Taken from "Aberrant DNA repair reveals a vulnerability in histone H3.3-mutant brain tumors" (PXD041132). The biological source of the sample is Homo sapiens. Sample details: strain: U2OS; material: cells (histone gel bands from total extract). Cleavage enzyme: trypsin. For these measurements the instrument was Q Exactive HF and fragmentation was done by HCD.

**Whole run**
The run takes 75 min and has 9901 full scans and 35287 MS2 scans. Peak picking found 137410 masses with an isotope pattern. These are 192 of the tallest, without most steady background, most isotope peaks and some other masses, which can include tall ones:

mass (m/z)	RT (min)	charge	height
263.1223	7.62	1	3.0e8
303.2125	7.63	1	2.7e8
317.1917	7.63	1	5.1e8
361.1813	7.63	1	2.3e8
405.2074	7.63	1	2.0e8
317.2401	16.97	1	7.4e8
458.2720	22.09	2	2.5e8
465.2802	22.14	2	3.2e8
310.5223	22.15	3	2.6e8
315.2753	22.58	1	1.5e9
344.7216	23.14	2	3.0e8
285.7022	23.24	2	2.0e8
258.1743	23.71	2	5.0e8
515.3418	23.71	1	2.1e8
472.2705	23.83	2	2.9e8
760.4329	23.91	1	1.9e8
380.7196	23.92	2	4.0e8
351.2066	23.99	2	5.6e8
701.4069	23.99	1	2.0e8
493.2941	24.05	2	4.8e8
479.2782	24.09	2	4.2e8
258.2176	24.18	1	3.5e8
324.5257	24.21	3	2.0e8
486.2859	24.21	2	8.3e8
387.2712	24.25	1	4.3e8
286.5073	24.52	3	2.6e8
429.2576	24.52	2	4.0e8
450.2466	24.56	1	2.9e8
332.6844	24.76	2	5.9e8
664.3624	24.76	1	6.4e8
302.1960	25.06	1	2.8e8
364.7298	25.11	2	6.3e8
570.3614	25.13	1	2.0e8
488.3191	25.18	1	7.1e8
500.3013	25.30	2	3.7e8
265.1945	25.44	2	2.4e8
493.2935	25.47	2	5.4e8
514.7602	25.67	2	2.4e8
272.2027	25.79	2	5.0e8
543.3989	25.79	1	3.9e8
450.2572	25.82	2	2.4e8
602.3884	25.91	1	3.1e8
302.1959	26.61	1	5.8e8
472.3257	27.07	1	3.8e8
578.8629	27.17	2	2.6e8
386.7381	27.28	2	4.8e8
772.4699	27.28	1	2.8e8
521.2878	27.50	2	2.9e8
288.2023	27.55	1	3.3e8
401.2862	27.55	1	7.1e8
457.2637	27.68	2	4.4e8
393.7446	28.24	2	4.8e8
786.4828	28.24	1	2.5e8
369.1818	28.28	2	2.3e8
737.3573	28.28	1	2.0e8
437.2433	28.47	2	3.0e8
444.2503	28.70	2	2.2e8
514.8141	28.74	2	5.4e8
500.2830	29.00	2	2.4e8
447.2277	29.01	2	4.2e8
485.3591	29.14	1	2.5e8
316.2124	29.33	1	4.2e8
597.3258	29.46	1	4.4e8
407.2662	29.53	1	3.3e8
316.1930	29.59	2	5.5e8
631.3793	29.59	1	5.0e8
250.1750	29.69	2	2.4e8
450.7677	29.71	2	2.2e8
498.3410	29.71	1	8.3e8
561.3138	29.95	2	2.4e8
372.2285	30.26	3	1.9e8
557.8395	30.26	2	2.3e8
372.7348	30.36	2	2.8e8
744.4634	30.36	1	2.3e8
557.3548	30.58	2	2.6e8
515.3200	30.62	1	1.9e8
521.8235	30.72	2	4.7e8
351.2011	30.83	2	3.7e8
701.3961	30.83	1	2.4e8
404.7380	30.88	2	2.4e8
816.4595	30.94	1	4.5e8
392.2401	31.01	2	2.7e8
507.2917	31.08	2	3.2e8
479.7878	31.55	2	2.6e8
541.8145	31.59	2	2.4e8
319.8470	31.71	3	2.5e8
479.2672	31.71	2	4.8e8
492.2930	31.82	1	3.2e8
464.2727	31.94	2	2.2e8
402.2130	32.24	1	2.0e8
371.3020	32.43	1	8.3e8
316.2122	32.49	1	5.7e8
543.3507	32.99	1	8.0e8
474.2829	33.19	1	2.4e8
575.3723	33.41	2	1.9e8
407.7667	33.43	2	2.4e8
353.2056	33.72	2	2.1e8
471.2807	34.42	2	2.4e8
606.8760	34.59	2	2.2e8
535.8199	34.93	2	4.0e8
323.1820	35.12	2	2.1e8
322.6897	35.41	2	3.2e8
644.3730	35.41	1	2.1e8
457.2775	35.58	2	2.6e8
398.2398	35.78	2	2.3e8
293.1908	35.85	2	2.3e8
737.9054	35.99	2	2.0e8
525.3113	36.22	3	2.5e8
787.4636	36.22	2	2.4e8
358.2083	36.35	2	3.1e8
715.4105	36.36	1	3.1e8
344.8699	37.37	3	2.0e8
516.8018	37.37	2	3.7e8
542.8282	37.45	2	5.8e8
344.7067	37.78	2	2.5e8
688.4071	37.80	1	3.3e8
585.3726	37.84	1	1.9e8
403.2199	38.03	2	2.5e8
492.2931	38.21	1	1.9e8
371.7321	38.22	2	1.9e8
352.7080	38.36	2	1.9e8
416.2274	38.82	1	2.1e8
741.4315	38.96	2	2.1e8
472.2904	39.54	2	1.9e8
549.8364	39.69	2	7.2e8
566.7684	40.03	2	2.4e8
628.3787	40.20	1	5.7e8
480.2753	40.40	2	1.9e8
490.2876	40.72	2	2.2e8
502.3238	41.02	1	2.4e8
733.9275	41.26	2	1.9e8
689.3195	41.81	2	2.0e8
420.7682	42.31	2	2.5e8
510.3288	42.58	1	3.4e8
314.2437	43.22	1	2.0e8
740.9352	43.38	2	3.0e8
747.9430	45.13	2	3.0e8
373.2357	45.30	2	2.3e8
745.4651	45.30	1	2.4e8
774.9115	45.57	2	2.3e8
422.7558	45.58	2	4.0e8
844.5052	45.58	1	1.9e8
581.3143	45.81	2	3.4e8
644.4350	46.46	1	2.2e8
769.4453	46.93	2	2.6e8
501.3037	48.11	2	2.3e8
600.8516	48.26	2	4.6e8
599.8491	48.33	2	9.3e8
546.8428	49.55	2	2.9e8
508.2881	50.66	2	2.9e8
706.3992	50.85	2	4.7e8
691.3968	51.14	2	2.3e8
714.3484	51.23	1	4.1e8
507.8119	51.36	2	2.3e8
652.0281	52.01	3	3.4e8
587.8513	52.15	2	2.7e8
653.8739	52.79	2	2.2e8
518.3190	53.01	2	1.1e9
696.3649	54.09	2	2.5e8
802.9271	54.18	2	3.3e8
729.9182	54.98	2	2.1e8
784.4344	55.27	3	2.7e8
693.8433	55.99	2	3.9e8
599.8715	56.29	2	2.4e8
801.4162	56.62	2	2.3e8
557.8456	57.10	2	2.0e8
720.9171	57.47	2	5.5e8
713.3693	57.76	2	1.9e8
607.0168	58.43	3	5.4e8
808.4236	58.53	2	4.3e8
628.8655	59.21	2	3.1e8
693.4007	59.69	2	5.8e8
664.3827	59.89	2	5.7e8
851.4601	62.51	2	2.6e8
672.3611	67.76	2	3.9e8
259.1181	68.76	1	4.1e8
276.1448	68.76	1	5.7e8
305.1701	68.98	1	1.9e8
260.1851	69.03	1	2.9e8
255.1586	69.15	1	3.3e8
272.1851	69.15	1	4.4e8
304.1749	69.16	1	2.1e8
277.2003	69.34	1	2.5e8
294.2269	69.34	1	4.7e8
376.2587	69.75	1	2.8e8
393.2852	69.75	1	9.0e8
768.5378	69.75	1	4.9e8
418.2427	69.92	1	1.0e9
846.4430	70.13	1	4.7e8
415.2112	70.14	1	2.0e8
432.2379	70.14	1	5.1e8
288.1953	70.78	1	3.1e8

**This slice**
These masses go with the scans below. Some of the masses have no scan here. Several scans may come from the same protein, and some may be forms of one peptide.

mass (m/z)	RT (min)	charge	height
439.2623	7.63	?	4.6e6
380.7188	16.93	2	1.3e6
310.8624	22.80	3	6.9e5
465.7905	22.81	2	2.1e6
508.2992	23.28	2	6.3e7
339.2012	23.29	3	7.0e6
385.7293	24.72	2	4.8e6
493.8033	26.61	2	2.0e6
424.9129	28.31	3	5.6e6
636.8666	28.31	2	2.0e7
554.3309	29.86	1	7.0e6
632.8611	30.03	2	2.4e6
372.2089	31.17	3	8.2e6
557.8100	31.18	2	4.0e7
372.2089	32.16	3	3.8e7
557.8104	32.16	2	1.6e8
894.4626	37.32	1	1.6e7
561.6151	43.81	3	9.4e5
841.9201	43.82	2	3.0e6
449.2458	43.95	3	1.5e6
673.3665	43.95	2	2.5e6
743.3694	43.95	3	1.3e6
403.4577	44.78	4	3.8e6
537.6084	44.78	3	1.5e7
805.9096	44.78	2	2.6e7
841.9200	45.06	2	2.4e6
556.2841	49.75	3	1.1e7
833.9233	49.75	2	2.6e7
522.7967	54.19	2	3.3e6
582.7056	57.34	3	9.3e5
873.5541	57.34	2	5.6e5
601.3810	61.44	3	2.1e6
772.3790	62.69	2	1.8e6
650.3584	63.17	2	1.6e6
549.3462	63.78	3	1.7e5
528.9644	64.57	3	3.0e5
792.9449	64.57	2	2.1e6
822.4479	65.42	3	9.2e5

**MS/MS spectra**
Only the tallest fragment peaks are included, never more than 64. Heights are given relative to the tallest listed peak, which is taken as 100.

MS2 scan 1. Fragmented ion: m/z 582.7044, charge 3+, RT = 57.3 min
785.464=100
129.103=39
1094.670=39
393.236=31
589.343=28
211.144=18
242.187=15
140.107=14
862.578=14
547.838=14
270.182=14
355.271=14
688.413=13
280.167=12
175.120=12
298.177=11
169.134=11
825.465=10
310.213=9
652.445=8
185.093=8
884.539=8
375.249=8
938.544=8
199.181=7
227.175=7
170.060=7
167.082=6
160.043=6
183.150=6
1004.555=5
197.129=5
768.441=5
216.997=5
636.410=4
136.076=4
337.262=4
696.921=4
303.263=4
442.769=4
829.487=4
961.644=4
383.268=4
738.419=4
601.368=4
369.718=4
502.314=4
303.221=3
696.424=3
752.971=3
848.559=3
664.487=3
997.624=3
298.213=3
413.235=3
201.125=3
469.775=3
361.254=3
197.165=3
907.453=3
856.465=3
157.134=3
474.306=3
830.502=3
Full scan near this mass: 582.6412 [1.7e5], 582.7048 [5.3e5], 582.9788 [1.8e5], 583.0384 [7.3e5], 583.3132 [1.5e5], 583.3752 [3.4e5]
Top candidate: LKLPSIPLVPVSAQKR
ID confidence: 99%
Runners-up: none
From: Mitochondrial import receptor subunit TOM34 (TOMM34, Q15785)
Assignments:
785.464 y7
1094.670 y10
393.236 y7++
589.343 y5
211.144 int(LP)
242.187 b2
862.578 b8
547.838 y10++
270.182 b5++
355.271 b3
688.413 y6
280.167 int(LPS-H2O)
175.120 y1
298.177 int(LPS)
169.134 b3-H2O++
310.213 int(PLV)
652.445 b6
185.093 int(PS)
884.539 y8
375.249 b7++
167.082 int(PS-H2O)
183.150 int(LP-CO)
197.129 int(VP)
768.441 y7-NH3
337.262 b3-H2O
696.921 y13++ isotope
442.769 y8++
961.644 b9
502.314 y4
696.424 y13++
752.971 y14++
997.624 y9
201.125 int(SI)

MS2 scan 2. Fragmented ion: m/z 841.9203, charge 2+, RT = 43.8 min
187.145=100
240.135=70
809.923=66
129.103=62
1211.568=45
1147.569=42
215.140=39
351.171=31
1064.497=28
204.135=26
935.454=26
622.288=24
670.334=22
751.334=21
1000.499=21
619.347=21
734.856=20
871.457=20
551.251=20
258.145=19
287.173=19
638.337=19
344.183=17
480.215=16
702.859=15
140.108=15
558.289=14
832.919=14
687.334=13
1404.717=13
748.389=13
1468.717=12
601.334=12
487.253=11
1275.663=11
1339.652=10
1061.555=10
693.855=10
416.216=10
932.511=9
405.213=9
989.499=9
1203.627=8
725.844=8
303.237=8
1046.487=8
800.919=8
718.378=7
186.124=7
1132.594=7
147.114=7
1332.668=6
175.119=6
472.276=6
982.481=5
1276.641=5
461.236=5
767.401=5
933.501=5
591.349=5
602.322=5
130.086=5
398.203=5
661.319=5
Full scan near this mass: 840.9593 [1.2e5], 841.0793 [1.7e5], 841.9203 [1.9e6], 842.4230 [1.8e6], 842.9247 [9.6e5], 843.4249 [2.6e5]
Top candidate: TIEKFEK[Propionyl]EAAEM[Oxidation]GK
ID confidence: 90%
Runners-up: none
From: Elongation factor 1-alpha 1 (EEF1A1, P68104) (or a close relative)
Assignments:
187.145 a2
240.135 int(EK-H2O)
809.923 p-CH4SO++
129.103 y1-H2O
1211.568 y10
1147.569 y10-CH4SO
215.140 b2
351.171 y3
1064.497 y9
204.135 y2
935.454 y8
622.288 y6
670.334 y11++
751.334 y7
1000.499 y9-CH4SO
619.347 b5
734.856 y12++
871.457 y8-CH4SO
551.251 y5
258.145 int(EK)
287.173 y3-CH4SO
638.337 y11-CH4SO++
344.183 b3
480.215 y4
702.859 y12-CH4SO++
558.289 b9-NH3++
832.919 p-H2O++
687.334 y7-CH4SO
748.389 b6
1468.717 y12
601.334 b5-H2O
487.253 y5-CH4SO
1275.663 y11-CH4SO
1339.652 y11
1061.555 b8
416.216 y4-CH4SO
932.511 b7
405.213 int(EKF)
1203.627 b10
725.844 y12-H2O++
1046.487 y9-H2O
186.124 y2-H2O
1132.594 b9
147.114 y1
1332.668 b11
472.276 b4
591.349 a5
602.322 b10++
130.086 y1-NH3

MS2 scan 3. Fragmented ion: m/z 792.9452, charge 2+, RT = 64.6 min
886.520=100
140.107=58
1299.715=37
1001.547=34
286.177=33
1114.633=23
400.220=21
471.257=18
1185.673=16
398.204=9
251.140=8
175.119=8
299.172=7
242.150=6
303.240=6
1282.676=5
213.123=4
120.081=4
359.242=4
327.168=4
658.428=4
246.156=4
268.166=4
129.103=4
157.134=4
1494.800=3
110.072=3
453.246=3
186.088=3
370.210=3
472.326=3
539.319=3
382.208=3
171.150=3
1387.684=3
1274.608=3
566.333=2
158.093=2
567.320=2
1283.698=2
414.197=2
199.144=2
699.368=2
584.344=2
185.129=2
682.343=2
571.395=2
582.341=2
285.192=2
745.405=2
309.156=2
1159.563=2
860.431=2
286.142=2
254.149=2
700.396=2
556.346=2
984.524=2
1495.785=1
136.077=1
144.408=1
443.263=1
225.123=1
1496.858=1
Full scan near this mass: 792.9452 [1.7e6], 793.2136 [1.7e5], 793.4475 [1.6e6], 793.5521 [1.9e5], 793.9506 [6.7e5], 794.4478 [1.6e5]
Top candidate: TK[Propionyl]NALDPMSVLLAR
ID confidence: 90%
Runners-up: none
From: Lysosomal Pro-X carboxypeptidase (PRCP, P42785)
Assignments:
886.520 y8
1299.715 y12
1001.547 y9
286.177 b2
1114.633 y10
400.220 b3
471.257 b4
1185.673 y11
175.119 y1
299.172 int(K[Propionyl]N)
1282.676 y12-NH3
359.242 y3
658.428 y6
246.156 y2
268.166 b2-H2O
157.134 int(AL-CO)
453.246 b4-H2O
186.088 int(NA)
370.210 int(K[Propionyl]NA)
472.326 y4
382.208 b3-H2O
566.333 b5-H2O
158.093 y1-NH3
567.320 b5-NH3
414.197 int(NALD)
699.368 b6
584.344 b5
185.129 int(AL)
682.343 b6-NH3
571.395 y5
556.346 a5
984.524 y9-NH3
443.263 a4

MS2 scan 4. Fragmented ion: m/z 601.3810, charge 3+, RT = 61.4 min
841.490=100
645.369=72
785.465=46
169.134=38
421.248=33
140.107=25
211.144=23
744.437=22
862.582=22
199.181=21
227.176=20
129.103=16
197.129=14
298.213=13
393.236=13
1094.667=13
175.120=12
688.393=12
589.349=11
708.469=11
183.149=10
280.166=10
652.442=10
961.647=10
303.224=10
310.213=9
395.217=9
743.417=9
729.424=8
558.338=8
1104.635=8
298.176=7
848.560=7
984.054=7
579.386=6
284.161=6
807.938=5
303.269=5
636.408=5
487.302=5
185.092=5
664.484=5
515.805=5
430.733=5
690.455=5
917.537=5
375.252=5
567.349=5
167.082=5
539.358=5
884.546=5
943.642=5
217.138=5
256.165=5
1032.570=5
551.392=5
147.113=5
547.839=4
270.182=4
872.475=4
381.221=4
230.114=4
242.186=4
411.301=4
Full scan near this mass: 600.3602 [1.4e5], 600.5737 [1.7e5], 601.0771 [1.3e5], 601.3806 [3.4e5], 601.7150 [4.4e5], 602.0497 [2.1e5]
Against scan 1, the neutral mass is about 56.03 Da heavier. Shared peaks include that scan's b2, b5++, b6, b7++, b8, b9 and y1. Shifted by that mass, divided by the ion's charge: that scan's y4 to 558.338, y5 to 645.369, y6 to 744.437, y7 to 841.490, y7++ to 421.248.
Top candidate: LKLPSIPLVPVSAQK[Propionyl]R
ID confidence: 90%
Runners-up: none
From: Mitochondrial import receptor subunit TOM34 (TOMM34, Q15785)
Assignments:
841.490 y7
645.369 y5
169.134 b3-H2O++
421.248 y7++
211.144 int(LP)
744.437 y6
862.582 b8
197.129 int(VP)
175.120 y1
183.149 int(LP-CO)
280.166 int(LPS-H2O)
652.442 b6
961.647 b9
310.213 int(PLV)
558.338 y4
298.176 int(LPS)
579.386 b11++
284.161 int(PVS)
487.302 y3
185.092 int(PS)
375.252 b7++
167.082 int(PS-H2O)
539.358 b5
943.642 b9-H2O
270.182 b5++
242.186 b2

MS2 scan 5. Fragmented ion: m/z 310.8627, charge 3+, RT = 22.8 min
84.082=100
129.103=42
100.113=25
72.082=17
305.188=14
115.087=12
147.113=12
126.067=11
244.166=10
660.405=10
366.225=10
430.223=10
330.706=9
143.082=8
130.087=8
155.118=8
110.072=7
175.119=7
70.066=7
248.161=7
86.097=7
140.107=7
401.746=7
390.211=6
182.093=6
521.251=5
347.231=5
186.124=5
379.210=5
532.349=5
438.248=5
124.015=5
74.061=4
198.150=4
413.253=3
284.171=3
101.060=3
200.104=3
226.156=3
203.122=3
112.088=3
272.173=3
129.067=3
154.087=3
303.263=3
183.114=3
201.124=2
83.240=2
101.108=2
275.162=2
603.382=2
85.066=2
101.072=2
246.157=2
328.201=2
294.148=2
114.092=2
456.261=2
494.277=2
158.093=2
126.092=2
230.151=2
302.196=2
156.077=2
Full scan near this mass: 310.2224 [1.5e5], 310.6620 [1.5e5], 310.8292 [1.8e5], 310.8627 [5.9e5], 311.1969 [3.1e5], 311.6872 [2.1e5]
Top candidate: KAAGAGKVTK
ID confidence: 99%
Runners-up: none
From: Elongation factor 1-alpha 1 (EEF1A1, P68104) (or a close relative)
Assignments:
84.082 Imm-K-NH3
129.103 y1-H2O
72.082 Imm-V
305.188 p-NH3+++
147.113 y1
660.405 y7
366.225 y8++
330.706 y7++
130.087 y1-NH3
248.161 y2
401.746 y9++
347.231 y3
532.349 y5
438.248 b6-H2O
74.061 y1++
284.171 b7-NH3++
200.104 int(AAG)
183.114 b2-NH3
101.108 a1
603.382 y6
328.201 b4
456.261 b6
230.151 y2-H2O
302.196 y6++

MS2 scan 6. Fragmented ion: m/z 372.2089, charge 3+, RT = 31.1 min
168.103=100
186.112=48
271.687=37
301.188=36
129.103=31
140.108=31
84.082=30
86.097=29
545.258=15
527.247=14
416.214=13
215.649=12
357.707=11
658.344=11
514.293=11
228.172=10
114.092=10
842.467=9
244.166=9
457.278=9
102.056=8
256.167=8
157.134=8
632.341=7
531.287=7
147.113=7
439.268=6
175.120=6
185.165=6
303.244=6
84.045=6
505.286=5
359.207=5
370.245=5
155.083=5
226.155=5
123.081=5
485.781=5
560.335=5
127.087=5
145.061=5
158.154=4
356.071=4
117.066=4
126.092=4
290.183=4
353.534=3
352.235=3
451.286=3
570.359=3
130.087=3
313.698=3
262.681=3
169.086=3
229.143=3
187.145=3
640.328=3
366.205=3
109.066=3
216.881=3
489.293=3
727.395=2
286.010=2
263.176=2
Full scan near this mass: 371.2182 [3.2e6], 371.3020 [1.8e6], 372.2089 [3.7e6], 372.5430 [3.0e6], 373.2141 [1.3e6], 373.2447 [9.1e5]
Top candidate: SGKK[Propionyl]LEDGPK
ID confidence: 90%
Runners-up: none
From: Elongation factor 1-alpha 1 (EEF1A1, P68104) (or a close relative)
Assignments:
301.188 y3
129.103 y1-H2O
84.082 Imm-K-NH3
86.097 Imm-L/I
545.258 y5
527.247 y5-H2O
416.214 y4
658.344 y6
514.293 y9++
842.467 y7
244.166 y2
457.278 b4
102.056 Imm-E
147.113 y1
439.268 b4-H2O
84.045 Imm-E-H2O
505.286 y9-H2O++
370.245 int(GKK[Propionyl])
226.155 y2-H2O
485.781 y8++
145.061 b2
117.066 a2
570.359 b5
130.087 y1-NH3
229.143 b4++
640.328 y6-H2O
366.205 p-H2O+++

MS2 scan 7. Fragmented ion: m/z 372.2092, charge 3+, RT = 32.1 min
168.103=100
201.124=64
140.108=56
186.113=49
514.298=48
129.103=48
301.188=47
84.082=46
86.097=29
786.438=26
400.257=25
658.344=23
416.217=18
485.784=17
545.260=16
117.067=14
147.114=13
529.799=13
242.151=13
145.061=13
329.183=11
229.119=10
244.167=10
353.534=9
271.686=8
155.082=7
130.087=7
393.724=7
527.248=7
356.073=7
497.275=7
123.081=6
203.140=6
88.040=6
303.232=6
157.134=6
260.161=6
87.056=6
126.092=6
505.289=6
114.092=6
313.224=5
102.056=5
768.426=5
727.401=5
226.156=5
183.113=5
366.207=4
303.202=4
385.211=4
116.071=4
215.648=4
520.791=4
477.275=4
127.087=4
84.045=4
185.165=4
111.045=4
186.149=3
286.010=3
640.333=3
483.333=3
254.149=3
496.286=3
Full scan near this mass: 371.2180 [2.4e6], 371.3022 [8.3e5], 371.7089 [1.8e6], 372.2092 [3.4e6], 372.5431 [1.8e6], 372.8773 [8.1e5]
The same precursor as scan 6. A modification may sit on another residue here, which would move the fragments between the two sites. Shared peaks include scan 6's y1, y2, y3, y4, y5, y6, y8++ and y9++.
Top candidate: SGK[Propionyl]KLEDGPK
ID confidence: 90%
Runners-up: none
From: Elongation factor 1-alpha 1 (EEF1A1, P68104) (or a close relative)
Assignments:
514.298 y9++
129.103 y1-H2O
301.188 y3
84.082 Imm-K-NH3
86.097 Imm-L/I
786.438 y7
658.344 y6
416.217 y4
485.784 y8++
545.260 y5
117.067 a2
147.114 y1
145.061 b2
329.183 b3
244.167 y2
130.087 y1-NH3
393.724 y7++
527.248 y5-H2O
88.040 Imm-D
505.289 y9-H2O++
102.056 Imm-E
768.426 y7-H2O
226.156 y2-H2O
366.207 p-H2O+++
385.211 y7-NH3++
477.275 y8-NH3++
84.045 Imm-E-H2O
640.333 y6-H2O
483.333 int(GK[Propionyl]KL)

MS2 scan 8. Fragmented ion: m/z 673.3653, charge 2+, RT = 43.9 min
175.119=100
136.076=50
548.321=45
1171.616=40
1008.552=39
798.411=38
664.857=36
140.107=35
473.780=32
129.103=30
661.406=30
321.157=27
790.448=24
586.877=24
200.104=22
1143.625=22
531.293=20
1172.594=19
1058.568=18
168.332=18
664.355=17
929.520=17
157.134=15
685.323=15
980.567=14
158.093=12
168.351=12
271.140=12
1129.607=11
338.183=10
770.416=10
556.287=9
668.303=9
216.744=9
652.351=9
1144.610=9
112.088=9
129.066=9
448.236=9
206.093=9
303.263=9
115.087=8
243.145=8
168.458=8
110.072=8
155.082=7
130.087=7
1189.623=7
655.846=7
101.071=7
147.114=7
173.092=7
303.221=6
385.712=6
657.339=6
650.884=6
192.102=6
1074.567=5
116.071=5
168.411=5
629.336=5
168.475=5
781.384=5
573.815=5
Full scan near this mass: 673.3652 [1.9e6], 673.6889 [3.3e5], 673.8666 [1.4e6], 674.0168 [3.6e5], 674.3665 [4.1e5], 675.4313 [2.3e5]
Top candidate: AGAAERELPLYR
ID confidence: 99%
Runners-up: none
From: Gamma-enolase (ENO2, P09104)
Assignments:
175.119 y1
136.076 Imm-Y
548.321 y4
1171.616 b11
1008.552 b10
798.411 b8
664.857 p-NH3++
473.780 y7++
661.406 y5
321.157 y2-NH3
790.448 y6
200.104 b3
1143.625 a11
531.293 y4-NH3
1058.568 y8-NH3
664.355 p-H2O++
929.520 y7-NH3
685.323 b7
158.093 y1-NH3
271.140 b4
1129.607 y9-NH3
338.183 y2
770.416 a8
556.287 b6
668.303 b7-NH3
112.088 Imm-R-NH3
129.066 b2
448.236 b9++
243.145 a4
101.071 a2
629.336 y11-NH3++
781.384 b8-NH3
573.815 y9++

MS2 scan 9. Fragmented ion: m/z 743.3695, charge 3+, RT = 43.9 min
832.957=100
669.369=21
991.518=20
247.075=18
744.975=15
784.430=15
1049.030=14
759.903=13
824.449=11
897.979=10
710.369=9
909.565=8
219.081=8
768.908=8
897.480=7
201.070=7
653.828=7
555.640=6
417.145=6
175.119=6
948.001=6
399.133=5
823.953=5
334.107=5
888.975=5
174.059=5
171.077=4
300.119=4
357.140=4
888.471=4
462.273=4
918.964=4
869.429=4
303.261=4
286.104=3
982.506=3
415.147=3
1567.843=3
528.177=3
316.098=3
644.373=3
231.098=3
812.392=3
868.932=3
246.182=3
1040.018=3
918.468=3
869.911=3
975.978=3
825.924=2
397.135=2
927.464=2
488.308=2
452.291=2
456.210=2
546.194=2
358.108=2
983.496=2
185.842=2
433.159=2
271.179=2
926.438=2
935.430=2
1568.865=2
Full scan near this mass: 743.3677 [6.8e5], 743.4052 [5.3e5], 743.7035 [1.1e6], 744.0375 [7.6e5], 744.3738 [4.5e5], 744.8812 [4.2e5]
Top candidate: MDSTEPPYSQKR[Dimethyl]YEEIVK
ID confidence: 45%
Runners-up: MDSTEPPYSQK[Dimethyl]RYEEIVK [40%]; another sequence or form [15%]
These differ only in where the modification sits.
From: Elongation factor 1-alpha 1 (EEF1A1, P68104) (or a close relative)
Assignments, taking the likeliest candidate:
832.957 y13++
991.518 y16++
247.075 b2
784.430 y12++
1049.030 y17++
824.449 y13-NH3++
897.979 y14++ isotope
219.081 a2
897.480 y14++
417.145 b4-H2O
948.001 y15++
823.953 y13-H2O++
334.107 b3
888.975 y14-H2O++ isotope
888.471 y14-H2O++
982.506 y16-H2O++
1567.843 y12
316.098 b3-H2O
231.098 int(TE)
246.182 y2
1040.018 y17-H2O++
488.308 y4
546.194 b5-H2O
433.159 int(DSTE)
935.430 b15++

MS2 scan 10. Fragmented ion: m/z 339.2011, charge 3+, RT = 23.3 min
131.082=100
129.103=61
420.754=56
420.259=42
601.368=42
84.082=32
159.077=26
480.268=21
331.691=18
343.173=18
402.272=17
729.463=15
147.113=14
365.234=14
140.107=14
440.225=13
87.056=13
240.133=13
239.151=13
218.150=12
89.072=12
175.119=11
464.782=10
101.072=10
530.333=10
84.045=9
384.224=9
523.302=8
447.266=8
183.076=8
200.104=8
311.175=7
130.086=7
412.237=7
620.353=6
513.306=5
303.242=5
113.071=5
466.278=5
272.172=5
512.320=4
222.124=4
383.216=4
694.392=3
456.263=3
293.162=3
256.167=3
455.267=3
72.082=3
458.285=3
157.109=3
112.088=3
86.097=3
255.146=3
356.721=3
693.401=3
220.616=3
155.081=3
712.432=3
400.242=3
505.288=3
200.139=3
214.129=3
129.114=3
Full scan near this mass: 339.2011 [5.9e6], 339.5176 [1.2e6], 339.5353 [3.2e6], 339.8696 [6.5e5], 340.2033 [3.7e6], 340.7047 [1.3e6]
Top candidate: SAQKAQK[Propionyl]AK
ID confidence: 90%
Runners-up: none
From: Elongation factor 1-alpha 1 (EEF1A1, P68104) (or a close relative)
Assignments:
131.082 a2
129.103 y1-H2O
420.754 y7-NH3++
601.368 y5
84.082 Imm-K-NH3
159.077 b2
402.272 y3
729.463 y6
147.113 y1
365.234 y6++
218.150 y2
464.782 y8++
101.072 Imm-Q
530.333 y4
84.045 Imm-Q-NH3
384.224 int(AQK[Propionyl])
200.104 int(AQ)
130.086 y1-NH3
513.306 y4-NH3
512.320 y4-H2O
256.167 int(K[Propionyl]A)
356.721 y6-NH3++
712.432 y6-NH3
200.139 y2-H2O

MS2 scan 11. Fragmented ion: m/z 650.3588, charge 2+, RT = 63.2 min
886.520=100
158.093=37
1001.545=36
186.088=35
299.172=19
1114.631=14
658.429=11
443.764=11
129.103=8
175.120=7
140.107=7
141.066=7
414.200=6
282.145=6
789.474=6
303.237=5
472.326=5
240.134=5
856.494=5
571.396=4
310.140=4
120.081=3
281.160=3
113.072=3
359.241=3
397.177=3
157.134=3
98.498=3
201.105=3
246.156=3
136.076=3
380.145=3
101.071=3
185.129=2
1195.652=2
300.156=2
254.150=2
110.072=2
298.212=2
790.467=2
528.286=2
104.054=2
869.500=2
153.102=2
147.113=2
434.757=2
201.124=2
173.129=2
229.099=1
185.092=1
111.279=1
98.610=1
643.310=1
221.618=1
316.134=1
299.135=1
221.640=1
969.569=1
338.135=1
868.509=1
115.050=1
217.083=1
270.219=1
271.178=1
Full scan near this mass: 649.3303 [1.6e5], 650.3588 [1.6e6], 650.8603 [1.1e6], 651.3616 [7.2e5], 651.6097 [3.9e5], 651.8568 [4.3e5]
Compared with scan 3, the neutral mass is about 285.17 Da lighter. The peaks in common include scan 3's y2, y3, y4, y5, y6, y8, y9 and y10. Moved by the same mass: that scan's b4 to 186.088 (b2 here), b5 to 299.172 (b3 here), b6 to 414.200 (b4 here).
Top candidate: NALDPMSVLLAR
ID confidence: 99%
Runners-up: none
From: Lysosomal Pro-X carboxypeptidase (PRCP, P42785)
Assignments:
886.520 y8
158.093 a2
1001.545 y9
186.088 b2
299.172 b3
1114.631 y10
658.429 y6
443.764 y8++
175.120 y1
414.200 b4
282.145 b3-NH3
789.474 y7
472.326 y4
571.396 y5
281.160 b3-H2O
359.241 y3
397.177 b4-NH3
157.134 int(AL-CO)
201.105 int(PM-CO)
246.156 y2
185.129 int(AL)
300.156 int(ALD)
298.212 int(LLA)
528.286 int(PMSVL)
104.054 Imm-M
869.500 y8-NH3
434.757 y8-H2O++
229.099 int(PM)
316.134 int(PMS)
868.509 y8-H2O
271.178 a3

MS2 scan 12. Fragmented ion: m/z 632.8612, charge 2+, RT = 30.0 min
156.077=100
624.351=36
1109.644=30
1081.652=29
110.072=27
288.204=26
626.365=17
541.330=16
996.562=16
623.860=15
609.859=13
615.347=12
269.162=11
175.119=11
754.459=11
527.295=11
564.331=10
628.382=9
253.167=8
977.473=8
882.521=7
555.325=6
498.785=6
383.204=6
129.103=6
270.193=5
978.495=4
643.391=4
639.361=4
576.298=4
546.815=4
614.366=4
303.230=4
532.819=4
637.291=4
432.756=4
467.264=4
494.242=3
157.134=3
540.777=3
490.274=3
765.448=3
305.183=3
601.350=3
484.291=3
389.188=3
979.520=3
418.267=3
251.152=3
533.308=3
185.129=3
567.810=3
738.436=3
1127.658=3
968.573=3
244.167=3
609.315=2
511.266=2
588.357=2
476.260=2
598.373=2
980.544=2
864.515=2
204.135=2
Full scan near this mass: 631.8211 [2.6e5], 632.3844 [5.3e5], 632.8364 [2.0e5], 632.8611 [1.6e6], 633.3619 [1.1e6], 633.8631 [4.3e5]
Top candidate: LRQEVKQNLH
ID confidence: 99%
Runners-up: none
From: Mitochondrial import receptor subunit TOM34 (TOMM34, Q15785)
Assignments:
156.077 y1
624.351 p-NH3++
1109.644 b9
1081.652 a9
110.072 Imm-H
626.365 b5
996.562 b8
623.860 p-H2O++
269.162 y2
754.459 b6
527.295 b4
253.167 b2-NH3
882.521 b7
555.325 b9++
498.785 b8++
383.204 y3
270.193 b2
978.495 y8-NH3
639.361 y5
546.815 b9-NH3++
432.756 b7-H2O++
494.242 y4-NH3
490.274 b8-NH3++
484.291 int(KQNL)
251.152 y2-H2O
567.810 y9-NH3++
738.436 y6
968.573 a8
511.266 y4
598.373 a5
864.515 b7-H2O

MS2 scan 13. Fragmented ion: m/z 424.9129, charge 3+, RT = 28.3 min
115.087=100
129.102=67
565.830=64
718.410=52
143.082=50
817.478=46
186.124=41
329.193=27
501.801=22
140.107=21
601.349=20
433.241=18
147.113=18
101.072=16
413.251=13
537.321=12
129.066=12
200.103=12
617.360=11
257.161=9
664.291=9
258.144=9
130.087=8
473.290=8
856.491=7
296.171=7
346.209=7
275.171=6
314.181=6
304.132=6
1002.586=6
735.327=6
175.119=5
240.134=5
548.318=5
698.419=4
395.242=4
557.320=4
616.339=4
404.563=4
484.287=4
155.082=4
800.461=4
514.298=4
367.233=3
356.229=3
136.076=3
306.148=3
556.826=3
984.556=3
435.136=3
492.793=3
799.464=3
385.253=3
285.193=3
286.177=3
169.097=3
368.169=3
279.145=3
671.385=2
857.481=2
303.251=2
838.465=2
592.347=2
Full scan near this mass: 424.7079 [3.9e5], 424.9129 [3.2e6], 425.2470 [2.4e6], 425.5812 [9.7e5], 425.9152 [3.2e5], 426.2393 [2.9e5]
Top candidate: AAGAGKVTK[Propionyl]SAQK
ID confidence: 90%
Runners-up: none
From: Elongation factor 1-alpha 1 (EEF1A1, P68104) (or a close relative)
Assignments:
115.087 a2
129.102 y1-H2O
565.830 y11++
718.410 y6
143.082 b2
817.478 y7
186.124 int(GK)
501.801 y9++
601.349 y12++
433.241 y4
147.113 y1
101.072 Imm-Q
537.321 y10++
129.066 int(AG)
200.103 b3
617.360 y5
257.161 y2-H2O
258.144 y2-NH3
130.087 y1-NH3
473.290 y8++
346.209 y3
275.171 y2
314.181 int(GAGK)
1002.586 y9
557.320 y11-NH3++
356.229 int(AGKV)
556.826 y11-H2O++
492.793 y9-H2O++
799.464 y7-H2O
285.193 int(GKV)
286.177 int(TK[Propionyl])
592.347 y12-H2O++

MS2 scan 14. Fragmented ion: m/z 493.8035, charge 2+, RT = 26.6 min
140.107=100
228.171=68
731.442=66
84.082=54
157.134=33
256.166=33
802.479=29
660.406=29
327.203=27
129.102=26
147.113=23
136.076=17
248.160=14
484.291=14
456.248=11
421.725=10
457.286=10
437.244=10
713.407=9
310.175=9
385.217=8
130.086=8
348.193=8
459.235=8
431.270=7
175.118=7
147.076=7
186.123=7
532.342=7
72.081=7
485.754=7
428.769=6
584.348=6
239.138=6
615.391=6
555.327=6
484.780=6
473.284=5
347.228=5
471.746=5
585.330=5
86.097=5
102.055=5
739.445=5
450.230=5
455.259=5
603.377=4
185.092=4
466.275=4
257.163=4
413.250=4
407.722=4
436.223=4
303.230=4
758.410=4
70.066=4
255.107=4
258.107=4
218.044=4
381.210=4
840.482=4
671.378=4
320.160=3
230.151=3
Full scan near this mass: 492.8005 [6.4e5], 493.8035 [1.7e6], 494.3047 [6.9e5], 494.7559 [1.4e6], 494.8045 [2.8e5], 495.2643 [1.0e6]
Relative to scan 5, this peptide measures about 56.03 Da heavier. Shared peaks include scan 5's y1, y2, y3, y5, y6 and y7.
Top candidate: K[Propionyl]AAGAGKVTK
ID confidence: 85%
Runners-up: [Propionyl]-KAAGAGKVTK [5%]
These differ only in where the modification sits.
From: Elongation factor 1-alpha 1 (EEF1A1, P68104) (or a close relative)
Assignments, taking the likeliest candidate:
228.171 a2
731.442 y8
84.082 Imm-K-NH3
157.134 a1
256.166 b2
802.479 y9
660.406 y7
327.203 b3
129.102 y1-H2O
147.113 y1
248.160 y2
310.175 b3-NH3
130.086 y1-NH3
186.123 int(GK)
532.342 y5
72.081 Imm-V
239.138 b2-NH3
347.228 y3
739.445 b8
455.259 b5
603.377 y6
257.163 int(AGK)
230.151 y2-H2O

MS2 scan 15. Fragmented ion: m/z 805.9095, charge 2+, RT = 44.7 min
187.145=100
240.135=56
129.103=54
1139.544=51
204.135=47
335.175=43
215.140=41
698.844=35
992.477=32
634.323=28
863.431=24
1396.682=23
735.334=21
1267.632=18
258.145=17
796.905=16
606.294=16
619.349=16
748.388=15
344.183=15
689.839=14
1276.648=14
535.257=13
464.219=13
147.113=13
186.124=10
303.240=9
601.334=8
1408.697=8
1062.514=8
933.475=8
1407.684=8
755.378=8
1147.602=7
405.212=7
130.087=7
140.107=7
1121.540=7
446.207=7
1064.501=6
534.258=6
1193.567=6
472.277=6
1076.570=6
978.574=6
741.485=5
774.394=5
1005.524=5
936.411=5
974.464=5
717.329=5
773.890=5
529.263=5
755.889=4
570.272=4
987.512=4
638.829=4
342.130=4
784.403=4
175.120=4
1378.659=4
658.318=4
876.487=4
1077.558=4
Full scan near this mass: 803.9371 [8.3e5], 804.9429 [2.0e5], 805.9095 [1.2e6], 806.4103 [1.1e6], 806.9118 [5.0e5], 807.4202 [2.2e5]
Against scan 2, the neutral mass is about 72.02 Da lighter. Recurring here: scan 2's b2, b3, b4, b5, b6, y1 and y2. Moved by the same mass, divided by the ion's charge: that scan's y8 to 863.431, y9 to 992.477, y10 to 1139.544, y11 to 1267.632, y11++ to 634.323.
Top candidate: TIEKFEKEAAEMGK
ID confidence: 99%
Runners-up: none
From: Elongation factor 1-alpha 1 (EEF1A1, P68104) (or a close relative)
Assignments:
187.145 a2
240.135 int(EK-H2O)
129.103 y1-H2O
1139.544 y10
204.135 y2
335.175 y3
215.140 b2
698.844 y12++
992.477 y9
634.323 y11++
863.431 y8
1396.682 y12
735.334 y7
1267.632 y11
258.145 int(EK)
796.905 p-H2O++
606.294 y6
619.349 b5
748.388 b6
344.183 b3
689.839 y12-H2O++
1276.648 b11
535.257 y5
464.219 y4
147.113 y1
186.124 y2-H2O
601.334 b5-H2O
1408.697 b12 isotope
1407.684 b12
755.378 y13++
1147.602 b10
405.212 int(EKF)
130.087 y1-NH3
1121.540 y10-H2O
446.207 y4-H2O
534.258 int(EKFE)
472.277 b4
1076.570 b9
1005.524 b8
974.464 y9-H2O
717.329 y7-H2O
570.272 y10++
987.512 b8-H2O
638.829 b11++
1378.659 y12-H2O
876.487 b7

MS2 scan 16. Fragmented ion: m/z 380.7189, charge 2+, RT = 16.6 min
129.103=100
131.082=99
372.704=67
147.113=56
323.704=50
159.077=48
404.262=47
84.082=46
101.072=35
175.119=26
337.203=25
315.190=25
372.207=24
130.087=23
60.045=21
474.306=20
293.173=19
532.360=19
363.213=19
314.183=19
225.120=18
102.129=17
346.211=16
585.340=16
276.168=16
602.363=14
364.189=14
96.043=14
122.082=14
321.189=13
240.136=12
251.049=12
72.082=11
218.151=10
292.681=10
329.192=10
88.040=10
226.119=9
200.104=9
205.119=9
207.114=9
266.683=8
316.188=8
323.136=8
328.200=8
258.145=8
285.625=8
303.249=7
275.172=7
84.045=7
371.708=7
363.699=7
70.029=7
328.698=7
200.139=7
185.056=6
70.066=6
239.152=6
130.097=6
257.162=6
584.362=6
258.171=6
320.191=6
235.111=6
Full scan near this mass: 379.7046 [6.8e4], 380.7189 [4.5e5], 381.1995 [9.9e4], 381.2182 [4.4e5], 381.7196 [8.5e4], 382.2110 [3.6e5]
Against scan 10, the neutral mass is about 255.16 Da lighter. Recurring here: that scan's b2 and y1. Moved by the same mass, divided by the ion's charge: scan 10's y4 to 275.172 (y2 here), y5 to 346.211 (y3 here), y6 to 474.306 (y4 here), y8++ to 337.203 (y6++ here).
Top candidate: SAQKAQK
ID confidence: 99%
Runners-up: none
From: Elongation factor 1-alpha 1 (EEF1A1, P68104) (or a close relative)
Assignments:
129.103 y1-H2O
131.082 a2
147.113 y1
159.077 b2
84.082 Imm-K-NH3
101.072 Imm-Q
337.203 y6++
372.207 p-NH3++
130.087 y1-NH3
60.045 a1
474.306 y4
293.173 y5-NH3++
346.211 y3
585.340 y5-NH3
602.363 y5
328.200 y3-H2O
258.145 y2-NH3
275.172 y2
84.045 Imm-Q-NH3
257.162 y2-H2O

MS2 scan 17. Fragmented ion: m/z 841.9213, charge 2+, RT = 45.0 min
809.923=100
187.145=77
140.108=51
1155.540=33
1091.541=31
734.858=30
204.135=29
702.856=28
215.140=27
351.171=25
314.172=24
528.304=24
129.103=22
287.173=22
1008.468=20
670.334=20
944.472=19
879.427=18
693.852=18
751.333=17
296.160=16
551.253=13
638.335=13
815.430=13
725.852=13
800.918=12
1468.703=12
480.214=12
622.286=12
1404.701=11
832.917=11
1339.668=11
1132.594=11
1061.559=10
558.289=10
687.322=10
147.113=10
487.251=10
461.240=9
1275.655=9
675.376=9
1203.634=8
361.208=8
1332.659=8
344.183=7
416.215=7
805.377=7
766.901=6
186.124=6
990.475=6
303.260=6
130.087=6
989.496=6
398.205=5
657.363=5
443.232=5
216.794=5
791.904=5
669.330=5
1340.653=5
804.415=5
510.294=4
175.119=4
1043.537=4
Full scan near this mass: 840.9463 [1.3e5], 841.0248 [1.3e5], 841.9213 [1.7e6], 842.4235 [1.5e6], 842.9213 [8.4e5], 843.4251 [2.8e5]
The same precursor as scan 2. A modification may sit on another residue here, which would move the fragments between the two sites. Recurring here: scan 2's y4, y5, y6, y7, y11, y11++, y12 and y12++.
Top candidate: TIEK[Propionyl]FEKEAAEM[Oxidation]GK
ID confidence: 90%
Runners-up: none
From: Elongation factor 1-alpha 1 (EEF1A1, P68104) (or a close relative)
Assignments:
809.923 p-CH4SO++
187.145 a2
1155.540 y10
1091.541 y10-CH4SO
734.858 y12++
204.135 y2
702.856 y12-CH4SO++
215.140 b2
351.171 y3
314.172 int(EK[Propionyl])
528.304 b4
129.103 y1-H2O
287.173 y3-CH4SO
1008.468 y9
670.334 y11++
944.472 y9-CH4SO
879.427 y8
751.333 y7
296.160 int(EK[Propionyl]-H2O)
551.253 y5
638.335 y11-CH4SO++
815.430 y8-CH4SO
725.852 y12-H2O++
1468.703 y12
480.214 y4
622.286 y6
1404.701 y12-CH4SO
832.917 p-H2O++
1339.668 y11
1132.594 b9
1061.559 b8
558.289 b9-NH3++
147.113 y1
487.251 y5-CH4SO
461.240 int(EK[Propionyl]F)
1275.655 y11-CH4SO
675.376 b5
1203.634 b10
344.183 b3
416.215 y4-CH4SO
186.124 y2-H2O
130.087 y1-NH3
657.363 b5-H2O
443.232 int(EK[Propionyl]F-H2O)
804.415 b6
510.294 b4-H2O
1043.537 b8-H2O

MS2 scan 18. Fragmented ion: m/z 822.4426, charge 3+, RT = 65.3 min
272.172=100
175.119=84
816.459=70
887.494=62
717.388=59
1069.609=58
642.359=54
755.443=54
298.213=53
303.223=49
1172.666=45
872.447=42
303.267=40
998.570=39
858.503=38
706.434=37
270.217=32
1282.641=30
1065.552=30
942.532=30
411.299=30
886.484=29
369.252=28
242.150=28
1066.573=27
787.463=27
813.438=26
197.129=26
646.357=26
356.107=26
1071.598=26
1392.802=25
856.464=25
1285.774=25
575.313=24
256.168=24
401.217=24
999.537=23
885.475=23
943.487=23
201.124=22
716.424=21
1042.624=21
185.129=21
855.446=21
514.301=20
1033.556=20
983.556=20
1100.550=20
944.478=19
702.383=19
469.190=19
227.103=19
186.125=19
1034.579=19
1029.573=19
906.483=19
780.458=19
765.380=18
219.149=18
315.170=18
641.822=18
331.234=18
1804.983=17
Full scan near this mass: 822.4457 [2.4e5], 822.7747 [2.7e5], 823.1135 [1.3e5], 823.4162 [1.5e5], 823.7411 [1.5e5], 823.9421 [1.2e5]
Top candidate: ALK[Propionyl]DYKSSFADISNLLQIEPR picked at isotope +1
ID confidence: 75%
Runners-up: ALKDYK[Propionyl]SSFADISNLLQIEPR picked at isotope +1 [15%]
These differ only in where the modification sits.
From: Mitochondrial import receptor subunit TOM34 (TOMM34, Q15785)
Assignments, taking the likeliest candidate:
272.172 y2
175.119 y1
1069.609 y9
642.359 y5
755.443 y6
1282.641 b11
369.252 b3
401.217 y3
185.129 b2
855.446 b15++
514.301 y4
315.170 b5-H2O++
641.822 b11++

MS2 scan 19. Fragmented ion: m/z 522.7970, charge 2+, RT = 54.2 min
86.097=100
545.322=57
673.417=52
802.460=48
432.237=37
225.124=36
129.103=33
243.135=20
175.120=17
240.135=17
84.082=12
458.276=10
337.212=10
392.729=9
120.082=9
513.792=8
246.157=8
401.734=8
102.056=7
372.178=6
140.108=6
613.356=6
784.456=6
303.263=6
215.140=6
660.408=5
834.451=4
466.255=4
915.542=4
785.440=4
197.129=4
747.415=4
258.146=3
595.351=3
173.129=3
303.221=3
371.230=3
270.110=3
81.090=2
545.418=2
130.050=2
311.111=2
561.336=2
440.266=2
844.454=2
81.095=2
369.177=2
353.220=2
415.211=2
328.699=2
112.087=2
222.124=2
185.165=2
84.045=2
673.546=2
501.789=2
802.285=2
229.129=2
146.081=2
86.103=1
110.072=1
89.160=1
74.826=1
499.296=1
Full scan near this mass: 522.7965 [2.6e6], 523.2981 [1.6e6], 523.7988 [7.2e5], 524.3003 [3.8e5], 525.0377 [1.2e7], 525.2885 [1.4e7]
Top candidate: [Acetyl]-SIEKIWAR
ID confidence: 99%
Runners-up: none
From: Gamma-enolase (ENO2, P09104)
Assignments:
86.097 Imm-L/I
545.322 y4
673.417 y5
802.460 y6
432.237 y3
225.124 b2-H2O
243.135 b2
175.120 y1
240.135 int(EK-H2O)
84.082 Imm-K-NH3
458.276 y7++
337.212 y5++
392.729 y6-H2O++
513.792 p-H2O++
246.157 y2
401.734 y6++
102.056 a1
372.178 b3
613.356 b5
784.456 y6-H2O
215.140 a2
915.542 y7
785.440 y6-NH3
258.146 int(EK)
595.351 b5-H2O
371.230 int(IEK)
130.050 b1
353.220 int(IEK-H2O)
415.211 y3-NH3
328.699 y5-NH3++
112.087 Imm-R-NH3
84.045 Imm-E-H2O
229.129 y2-NH3

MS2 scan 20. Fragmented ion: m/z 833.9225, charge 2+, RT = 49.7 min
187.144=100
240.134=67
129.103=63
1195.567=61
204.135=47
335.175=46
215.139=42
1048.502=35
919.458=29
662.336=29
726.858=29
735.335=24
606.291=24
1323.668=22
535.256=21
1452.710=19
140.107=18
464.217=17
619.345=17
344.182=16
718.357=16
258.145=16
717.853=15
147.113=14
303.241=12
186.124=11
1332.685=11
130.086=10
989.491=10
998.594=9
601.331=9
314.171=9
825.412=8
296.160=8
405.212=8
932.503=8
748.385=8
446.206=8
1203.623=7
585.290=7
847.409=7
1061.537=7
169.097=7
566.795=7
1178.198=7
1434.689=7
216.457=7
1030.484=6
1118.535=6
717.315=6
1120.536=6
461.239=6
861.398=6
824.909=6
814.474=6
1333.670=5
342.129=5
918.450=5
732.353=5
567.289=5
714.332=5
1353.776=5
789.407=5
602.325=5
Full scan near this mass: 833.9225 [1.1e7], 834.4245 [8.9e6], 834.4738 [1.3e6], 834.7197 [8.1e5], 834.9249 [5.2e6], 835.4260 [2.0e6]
Compared with scan 2, this peptide measures about 16.00 Da lighter. Recurring here: scan 2's b6, b7, b8, b10, b10++, b11, y1 and y2. Shifted by that mass: scan 2's y3 to 335.175, y4 to 464.217, y5 to 535.256, y6 to 606.291, y7 to 735.335.
Top candidate: TIEKFEK[Propionyl]EAAEMGK
ID confidence: 90%
Runners-up: none
From: Elongation factor 1-alpha 1 (EEF1A1, P68104) (or a close relative)
Assignments:
187.144 a2
240.134 int(EK-H2O)
129.103 y1-H2O
1195.567 y10
204.135 y2
335.175 y3
215.139 b2
1048.502 y9
919.458 y8
662.336 y11++
726.858 y12++
735.335 y7
606.291 y6
1323.668 y11
535.256 y5
1452.710 y12
464.217 y4
619.345 b5
344.182 b3
718.357 y12-H2O++ isotope
258.145 int(EK)
717.853 y12-H2O++
147.113 y1
186.124 y2-H2O
1332.685 b11
130.086 y1-NH3
601.331 b5-H2O
314.171 int(EK[Propionyl])
825.412 p-NH3++
296.160 int(EK[Propionyl]-H2O)
405.212 int(EKF)
932.503 b7
748.385 b6
446.206 y4-H2O
1203.623 b10
1061.537 b8
566.795 b9++
1434.689 y12-H2O
1030.484 y9-H2O
717.315 y7-H2O
461.239 int(FEK[Propionyl])
824.909 p-H2O++
732.353 b12++
602.325 b10++

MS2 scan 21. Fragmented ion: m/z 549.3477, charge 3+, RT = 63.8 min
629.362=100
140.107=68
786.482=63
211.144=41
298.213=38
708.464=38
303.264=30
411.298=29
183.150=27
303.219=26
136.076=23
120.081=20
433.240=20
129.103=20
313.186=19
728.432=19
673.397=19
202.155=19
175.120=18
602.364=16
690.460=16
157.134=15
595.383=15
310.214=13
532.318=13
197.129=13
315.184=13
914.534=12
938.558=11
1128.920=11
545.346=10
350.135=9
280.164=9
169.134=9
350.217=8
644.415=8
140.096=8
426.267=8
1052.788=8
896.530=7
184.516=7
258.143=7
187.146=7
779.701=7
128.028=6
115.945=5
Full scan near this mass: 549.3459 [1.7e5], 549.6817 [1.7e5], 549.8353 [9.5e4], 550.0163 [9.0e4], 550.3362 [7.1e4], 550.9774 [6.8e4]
Top candidate: LK[Propionyl]LPSIPLVPVSAQK
ID confidence: 85%
Runners-up: another sequence or form [15%]
From: Mitochondrial import receptor subunit TOM34 (TOMM34, Q15785)
Assignments:
629.362 y6
298.213 b2
708.464 b6
411.298 b3
433.240 y4
129.103 y1-H2O
728.432 y7
690.460 b6-H2O
595.383 b5
310.214 int(PLV)
315.184 y6++
938.558 y9
258.143 y2-NH3

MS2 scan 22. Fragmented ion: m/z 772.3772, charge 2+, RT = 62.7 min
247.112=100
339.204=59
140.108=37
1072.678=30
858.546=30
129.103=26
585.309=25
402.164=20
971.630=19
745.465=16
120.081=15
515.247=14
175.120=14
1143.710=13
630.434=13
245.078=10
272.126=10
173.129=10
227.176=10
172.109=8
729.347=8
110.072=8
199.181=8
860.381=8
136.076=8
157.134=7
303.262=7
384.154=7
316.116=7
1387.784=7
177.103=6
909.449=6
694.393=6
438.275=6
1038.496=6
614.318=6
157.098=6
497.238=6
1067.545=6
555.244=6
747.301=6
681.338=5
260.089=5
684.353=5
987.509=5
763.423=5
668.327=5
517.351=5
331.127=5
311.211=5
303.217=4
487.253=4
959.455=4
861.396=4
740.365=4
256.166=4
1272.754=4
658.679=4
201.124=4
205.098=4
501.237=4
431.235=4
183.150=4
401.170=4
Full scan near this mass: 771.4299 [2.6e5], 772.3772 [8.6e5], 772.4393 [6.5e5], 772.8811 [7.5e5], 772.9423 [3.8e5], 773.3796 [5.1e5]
Top candidate: SGDAAIVDMVPGK[Propionyl]PM
ID confidence: 90%
Runners-up: none
From: Elongation factor 1-alpha 1 (EEF1A1, P68104) (or a close relative)
Assignments:
247.112 y2
339.204 int(PGK[Propionyl])
585.309 y5
402.164 b5
515.247 b6
729.347 b8
860.381 b9
384.154 b5-H2O
438.275 int(VPGK[Propionyl])
1038.496 b11-H2O
614.318 b7
497.238 b6-H2O
260.089 b3
331.127 b4
487.253 a6
959.455 b10
256.166 int(AAI)
431.235 y3

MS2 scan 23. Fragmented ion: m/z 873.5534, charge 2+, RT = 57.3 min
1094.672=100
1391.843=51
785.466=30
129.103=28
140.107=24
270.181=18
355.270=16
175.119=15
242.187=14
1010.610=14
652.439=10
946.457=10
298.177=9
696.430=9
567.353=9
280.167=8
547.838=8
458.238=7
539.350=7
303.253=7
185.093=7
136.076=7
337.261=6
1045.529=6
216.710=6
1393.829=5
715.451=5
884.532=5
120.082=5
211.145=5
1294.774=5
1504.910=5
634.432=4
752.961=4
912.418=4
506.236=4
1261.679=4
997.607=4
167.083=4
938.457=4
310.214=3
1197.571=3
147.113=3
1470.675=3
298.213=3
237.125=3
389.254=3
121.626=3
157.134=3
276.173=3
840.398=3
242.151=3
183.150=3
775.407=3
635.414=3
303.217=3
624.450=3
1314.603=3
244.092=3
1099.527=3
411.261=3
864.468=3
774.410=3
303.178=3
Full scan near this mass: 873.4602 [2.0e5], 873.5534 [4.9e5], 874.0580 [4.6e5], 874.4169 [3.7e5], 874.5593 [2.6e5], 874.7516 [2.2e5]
Same neutral mass as scan 1, in a different charge state and at about the same time. Recurring here: scan 1's y1, y7, y8, y9, y10, y10++, y13++ and y14++.
Top candidate: LKLPSIPLVPVSAQKR
ID confidence: 99%
Runners-up: none
From: Mitochondrial import receptor subunit TOM34 (TOMM34, Q15785)
Assignments:
1094.672 y10
1391.843 y13
785.466 y7
355.270 b3
175.119 y1
242.187 b2
652.439 b6
298.177 int(LPS)
696.430 y13++
280.167 int(LPS-H2O)
547.838 y10++
539.350 b5
185.093 int(PS)
337.261 b3-H2O
884.532 y8
211.145 int(LP)
1294.774 y12
1504.910 y14
634.432 b6-H2O
752.961 y14++
997.607 y9
167.083 int(PS-H2O)
310.214 int(PLV)
183.150 int(LP-CO)
635.414 b6-NH3
303.217 y2
411.261 int(LPSI)

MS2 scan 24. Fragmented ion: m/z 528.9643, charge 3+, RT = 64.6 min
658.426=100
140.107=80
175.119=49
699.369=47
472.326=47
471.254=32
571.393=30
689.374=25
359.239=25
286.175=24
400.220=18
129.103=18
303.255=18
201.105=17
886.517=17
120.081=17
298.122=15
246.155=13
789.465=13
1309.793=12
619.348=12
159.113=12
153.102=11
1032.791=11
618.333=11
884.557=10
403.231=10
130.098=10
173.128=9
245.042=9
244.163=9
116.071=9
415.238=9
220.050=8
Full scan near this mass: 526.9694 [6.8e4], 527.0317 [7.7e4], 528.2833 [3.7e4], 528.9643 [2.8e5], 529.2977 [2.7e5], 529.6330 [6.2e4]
Same neutral mass as scan 3, in a different charge state and at about the same time. Shared peaks include scan 3's b6, y1, y2, y3, y4, y5, y6 and y8.
Top candidate: TK[Propionyl]NALDPMSVLLAR
ID confidence: 90%
Runners-up: none
From: Lysosomal Pro-X carboxypeptidase (PRCP, P42785)
Assignments:
658.426 y6
175.119 y1
699.369 b6
472.326 y4
471.254 b4
571.393 y5
359.239 y3
286.175 b2
400.220 b3
886.517 y8
246.155 y2
789.465 y7

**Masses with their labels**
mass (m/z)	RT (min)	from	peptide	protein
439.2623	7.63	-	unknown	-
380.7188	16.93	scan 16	SAQKAQK	EEF1A1 (or a close relative)
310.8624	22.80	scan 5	KAAGAGKVTK	EEF1A1 (or a close relative)
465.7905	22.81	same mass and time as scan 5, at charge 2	KAAGAGKVTK	EEF1A1 (or a close relative)
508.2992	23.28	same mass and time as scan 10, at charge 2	SAQKAQK[Propionyl]AK	EEF1A1 (or a close relative)
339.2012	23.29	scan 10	SAQKAQK[Propionyl]AK	EEF1A1 (or a close relative)
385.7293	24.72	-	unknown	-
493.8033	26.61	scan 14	K[Propionyl]AAGAGKVTK (site uncertain)	EEF1A1 (or a close relative)
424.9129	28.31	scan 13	AAGAGKVTK[Propionyl]SAQK	EEF1A1 (or a close relative)
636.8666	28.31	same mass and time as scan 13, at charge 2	AAGAGKVTK[Propionyl]SAQK	EEF1A1 (or a close relative)
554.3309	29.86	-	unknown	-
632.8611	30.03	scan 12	LRQEVKQNLH	TOMM34
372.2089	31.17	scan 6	SGKK[Propionyl]LEDGPK	EEF1A1 (or a close relative)
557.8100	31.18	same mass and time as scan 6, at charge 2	SGKK[Propionyl]LEDGPK	EEF1A1 (or a close relative)
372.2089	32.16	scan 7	SGK[Propionyl]KLEDGPK	EEF1A1 (or a close relative)
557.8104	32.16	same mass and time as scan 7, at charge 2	SGK[Propionyl]KLEDGPK	EEF1A1 (or a close relative)
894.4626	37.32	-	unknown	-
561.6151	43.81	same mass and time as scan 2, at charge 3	TIEKFEK[Propionyl]EAAEM[Oxidation]GK	EEF1A1 (or a close relative)
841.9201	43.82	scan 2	TIEKFEK[Propionyl]EAAEM[Oxidation]GK	EEF1A1 (or a close relative)
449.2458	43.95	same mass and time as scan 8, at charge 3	AGAAERELPLYR	ENO2
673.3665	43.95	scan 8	AGAAERELPLYR	ENO2
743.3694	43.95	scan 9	MDSTEPPYSQKR[Dimethyl]YEEIVK (site uncertain)	EEF1A1 (or a close relative)
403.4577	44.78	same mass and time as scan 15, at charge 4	TIEKFEKEAAEMGK	EEF1A1 (or a close relative)
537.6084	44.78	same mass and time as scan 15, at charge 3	TIEKFEKEAAEMGK	EEF1A1 (or a close relative)
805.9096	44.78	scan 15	TIEKFEKEAAEMGK	EEF1A1 (or a close relative)
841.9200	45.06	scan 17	TIEK[Propionyl]FEKEAAEM[Oxidation]GK	EEF1A1 (or a close relative)
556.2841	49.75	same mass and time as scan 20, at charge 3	TIEKFEK[Propionyl]EAAEMGK	EEF1A1 (or a close relative)
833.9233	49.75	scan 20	TIEKFEK[Propionyl]EAAEMGK	EEF1A1 (or a close relative)
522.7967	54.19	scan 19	[Acetyl]-SIEKIWAR	ENO2
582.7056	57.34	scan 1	LKLPSIPLVPVSAQKR	TOMM34
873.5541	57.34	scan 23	LKLPSIPLVPVSAQKR	TOMM34
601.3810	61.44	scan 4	LKLPSIPLVPVSAQK[Propionyl]R	TOMM34
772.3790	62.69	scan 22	SGDAAIVDMVPGK[Propionyl]PM	EEF1A1 (or a close relative)
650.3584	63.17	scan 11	NALDPMSVLLAR	PRCP
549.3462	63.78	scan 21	LK[Propionyl]LPSIPLVPVSAQK	TOMM34
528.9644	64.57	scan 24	TK[Propionyl]NALDPMSVLLAR	PRCP
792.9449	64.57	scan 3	TK[Propionyl]NALDPMSVLLAR	PRCP
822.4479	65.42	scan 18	ALK[Propionyl]DYKSSFADISNLLQIEPR picked at isotope +1 (site uncertain)	TOMM34

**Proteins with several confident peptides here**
- Scans 1, 4, 12, 18, 21 and 23: 4 peptides of Mitochondrial import receptor subunit TOM34 (TOMM34, Q15785). These scans cover residues 142-157, 273-293 and 300-309 of its 309 residues.
- Scans 2, 5, 6, 7, 9, 10, 13, 14, 15, 16, 17, 20 and 22: 8 peptides of Elongation factor 1-alpha 1 (EEF1A1, P68104). These scans cover residues 38-51, 155-172, 383-392, 396-410 and 444-462 of its 462 residues. Each could also come from a close relative.
- Scans 3, 11 and 24: 2 peptides of Lysosomal Pro-X carboxypeptidase (PRCP, P42785). These scans cover residues 461-474 of its 496 residues.
- Scans 8 and 19: 2 peptides of Gamma-enolase (ENO2, P09104). These scans cover residues 2-9 and 121-132 of its 434 residues.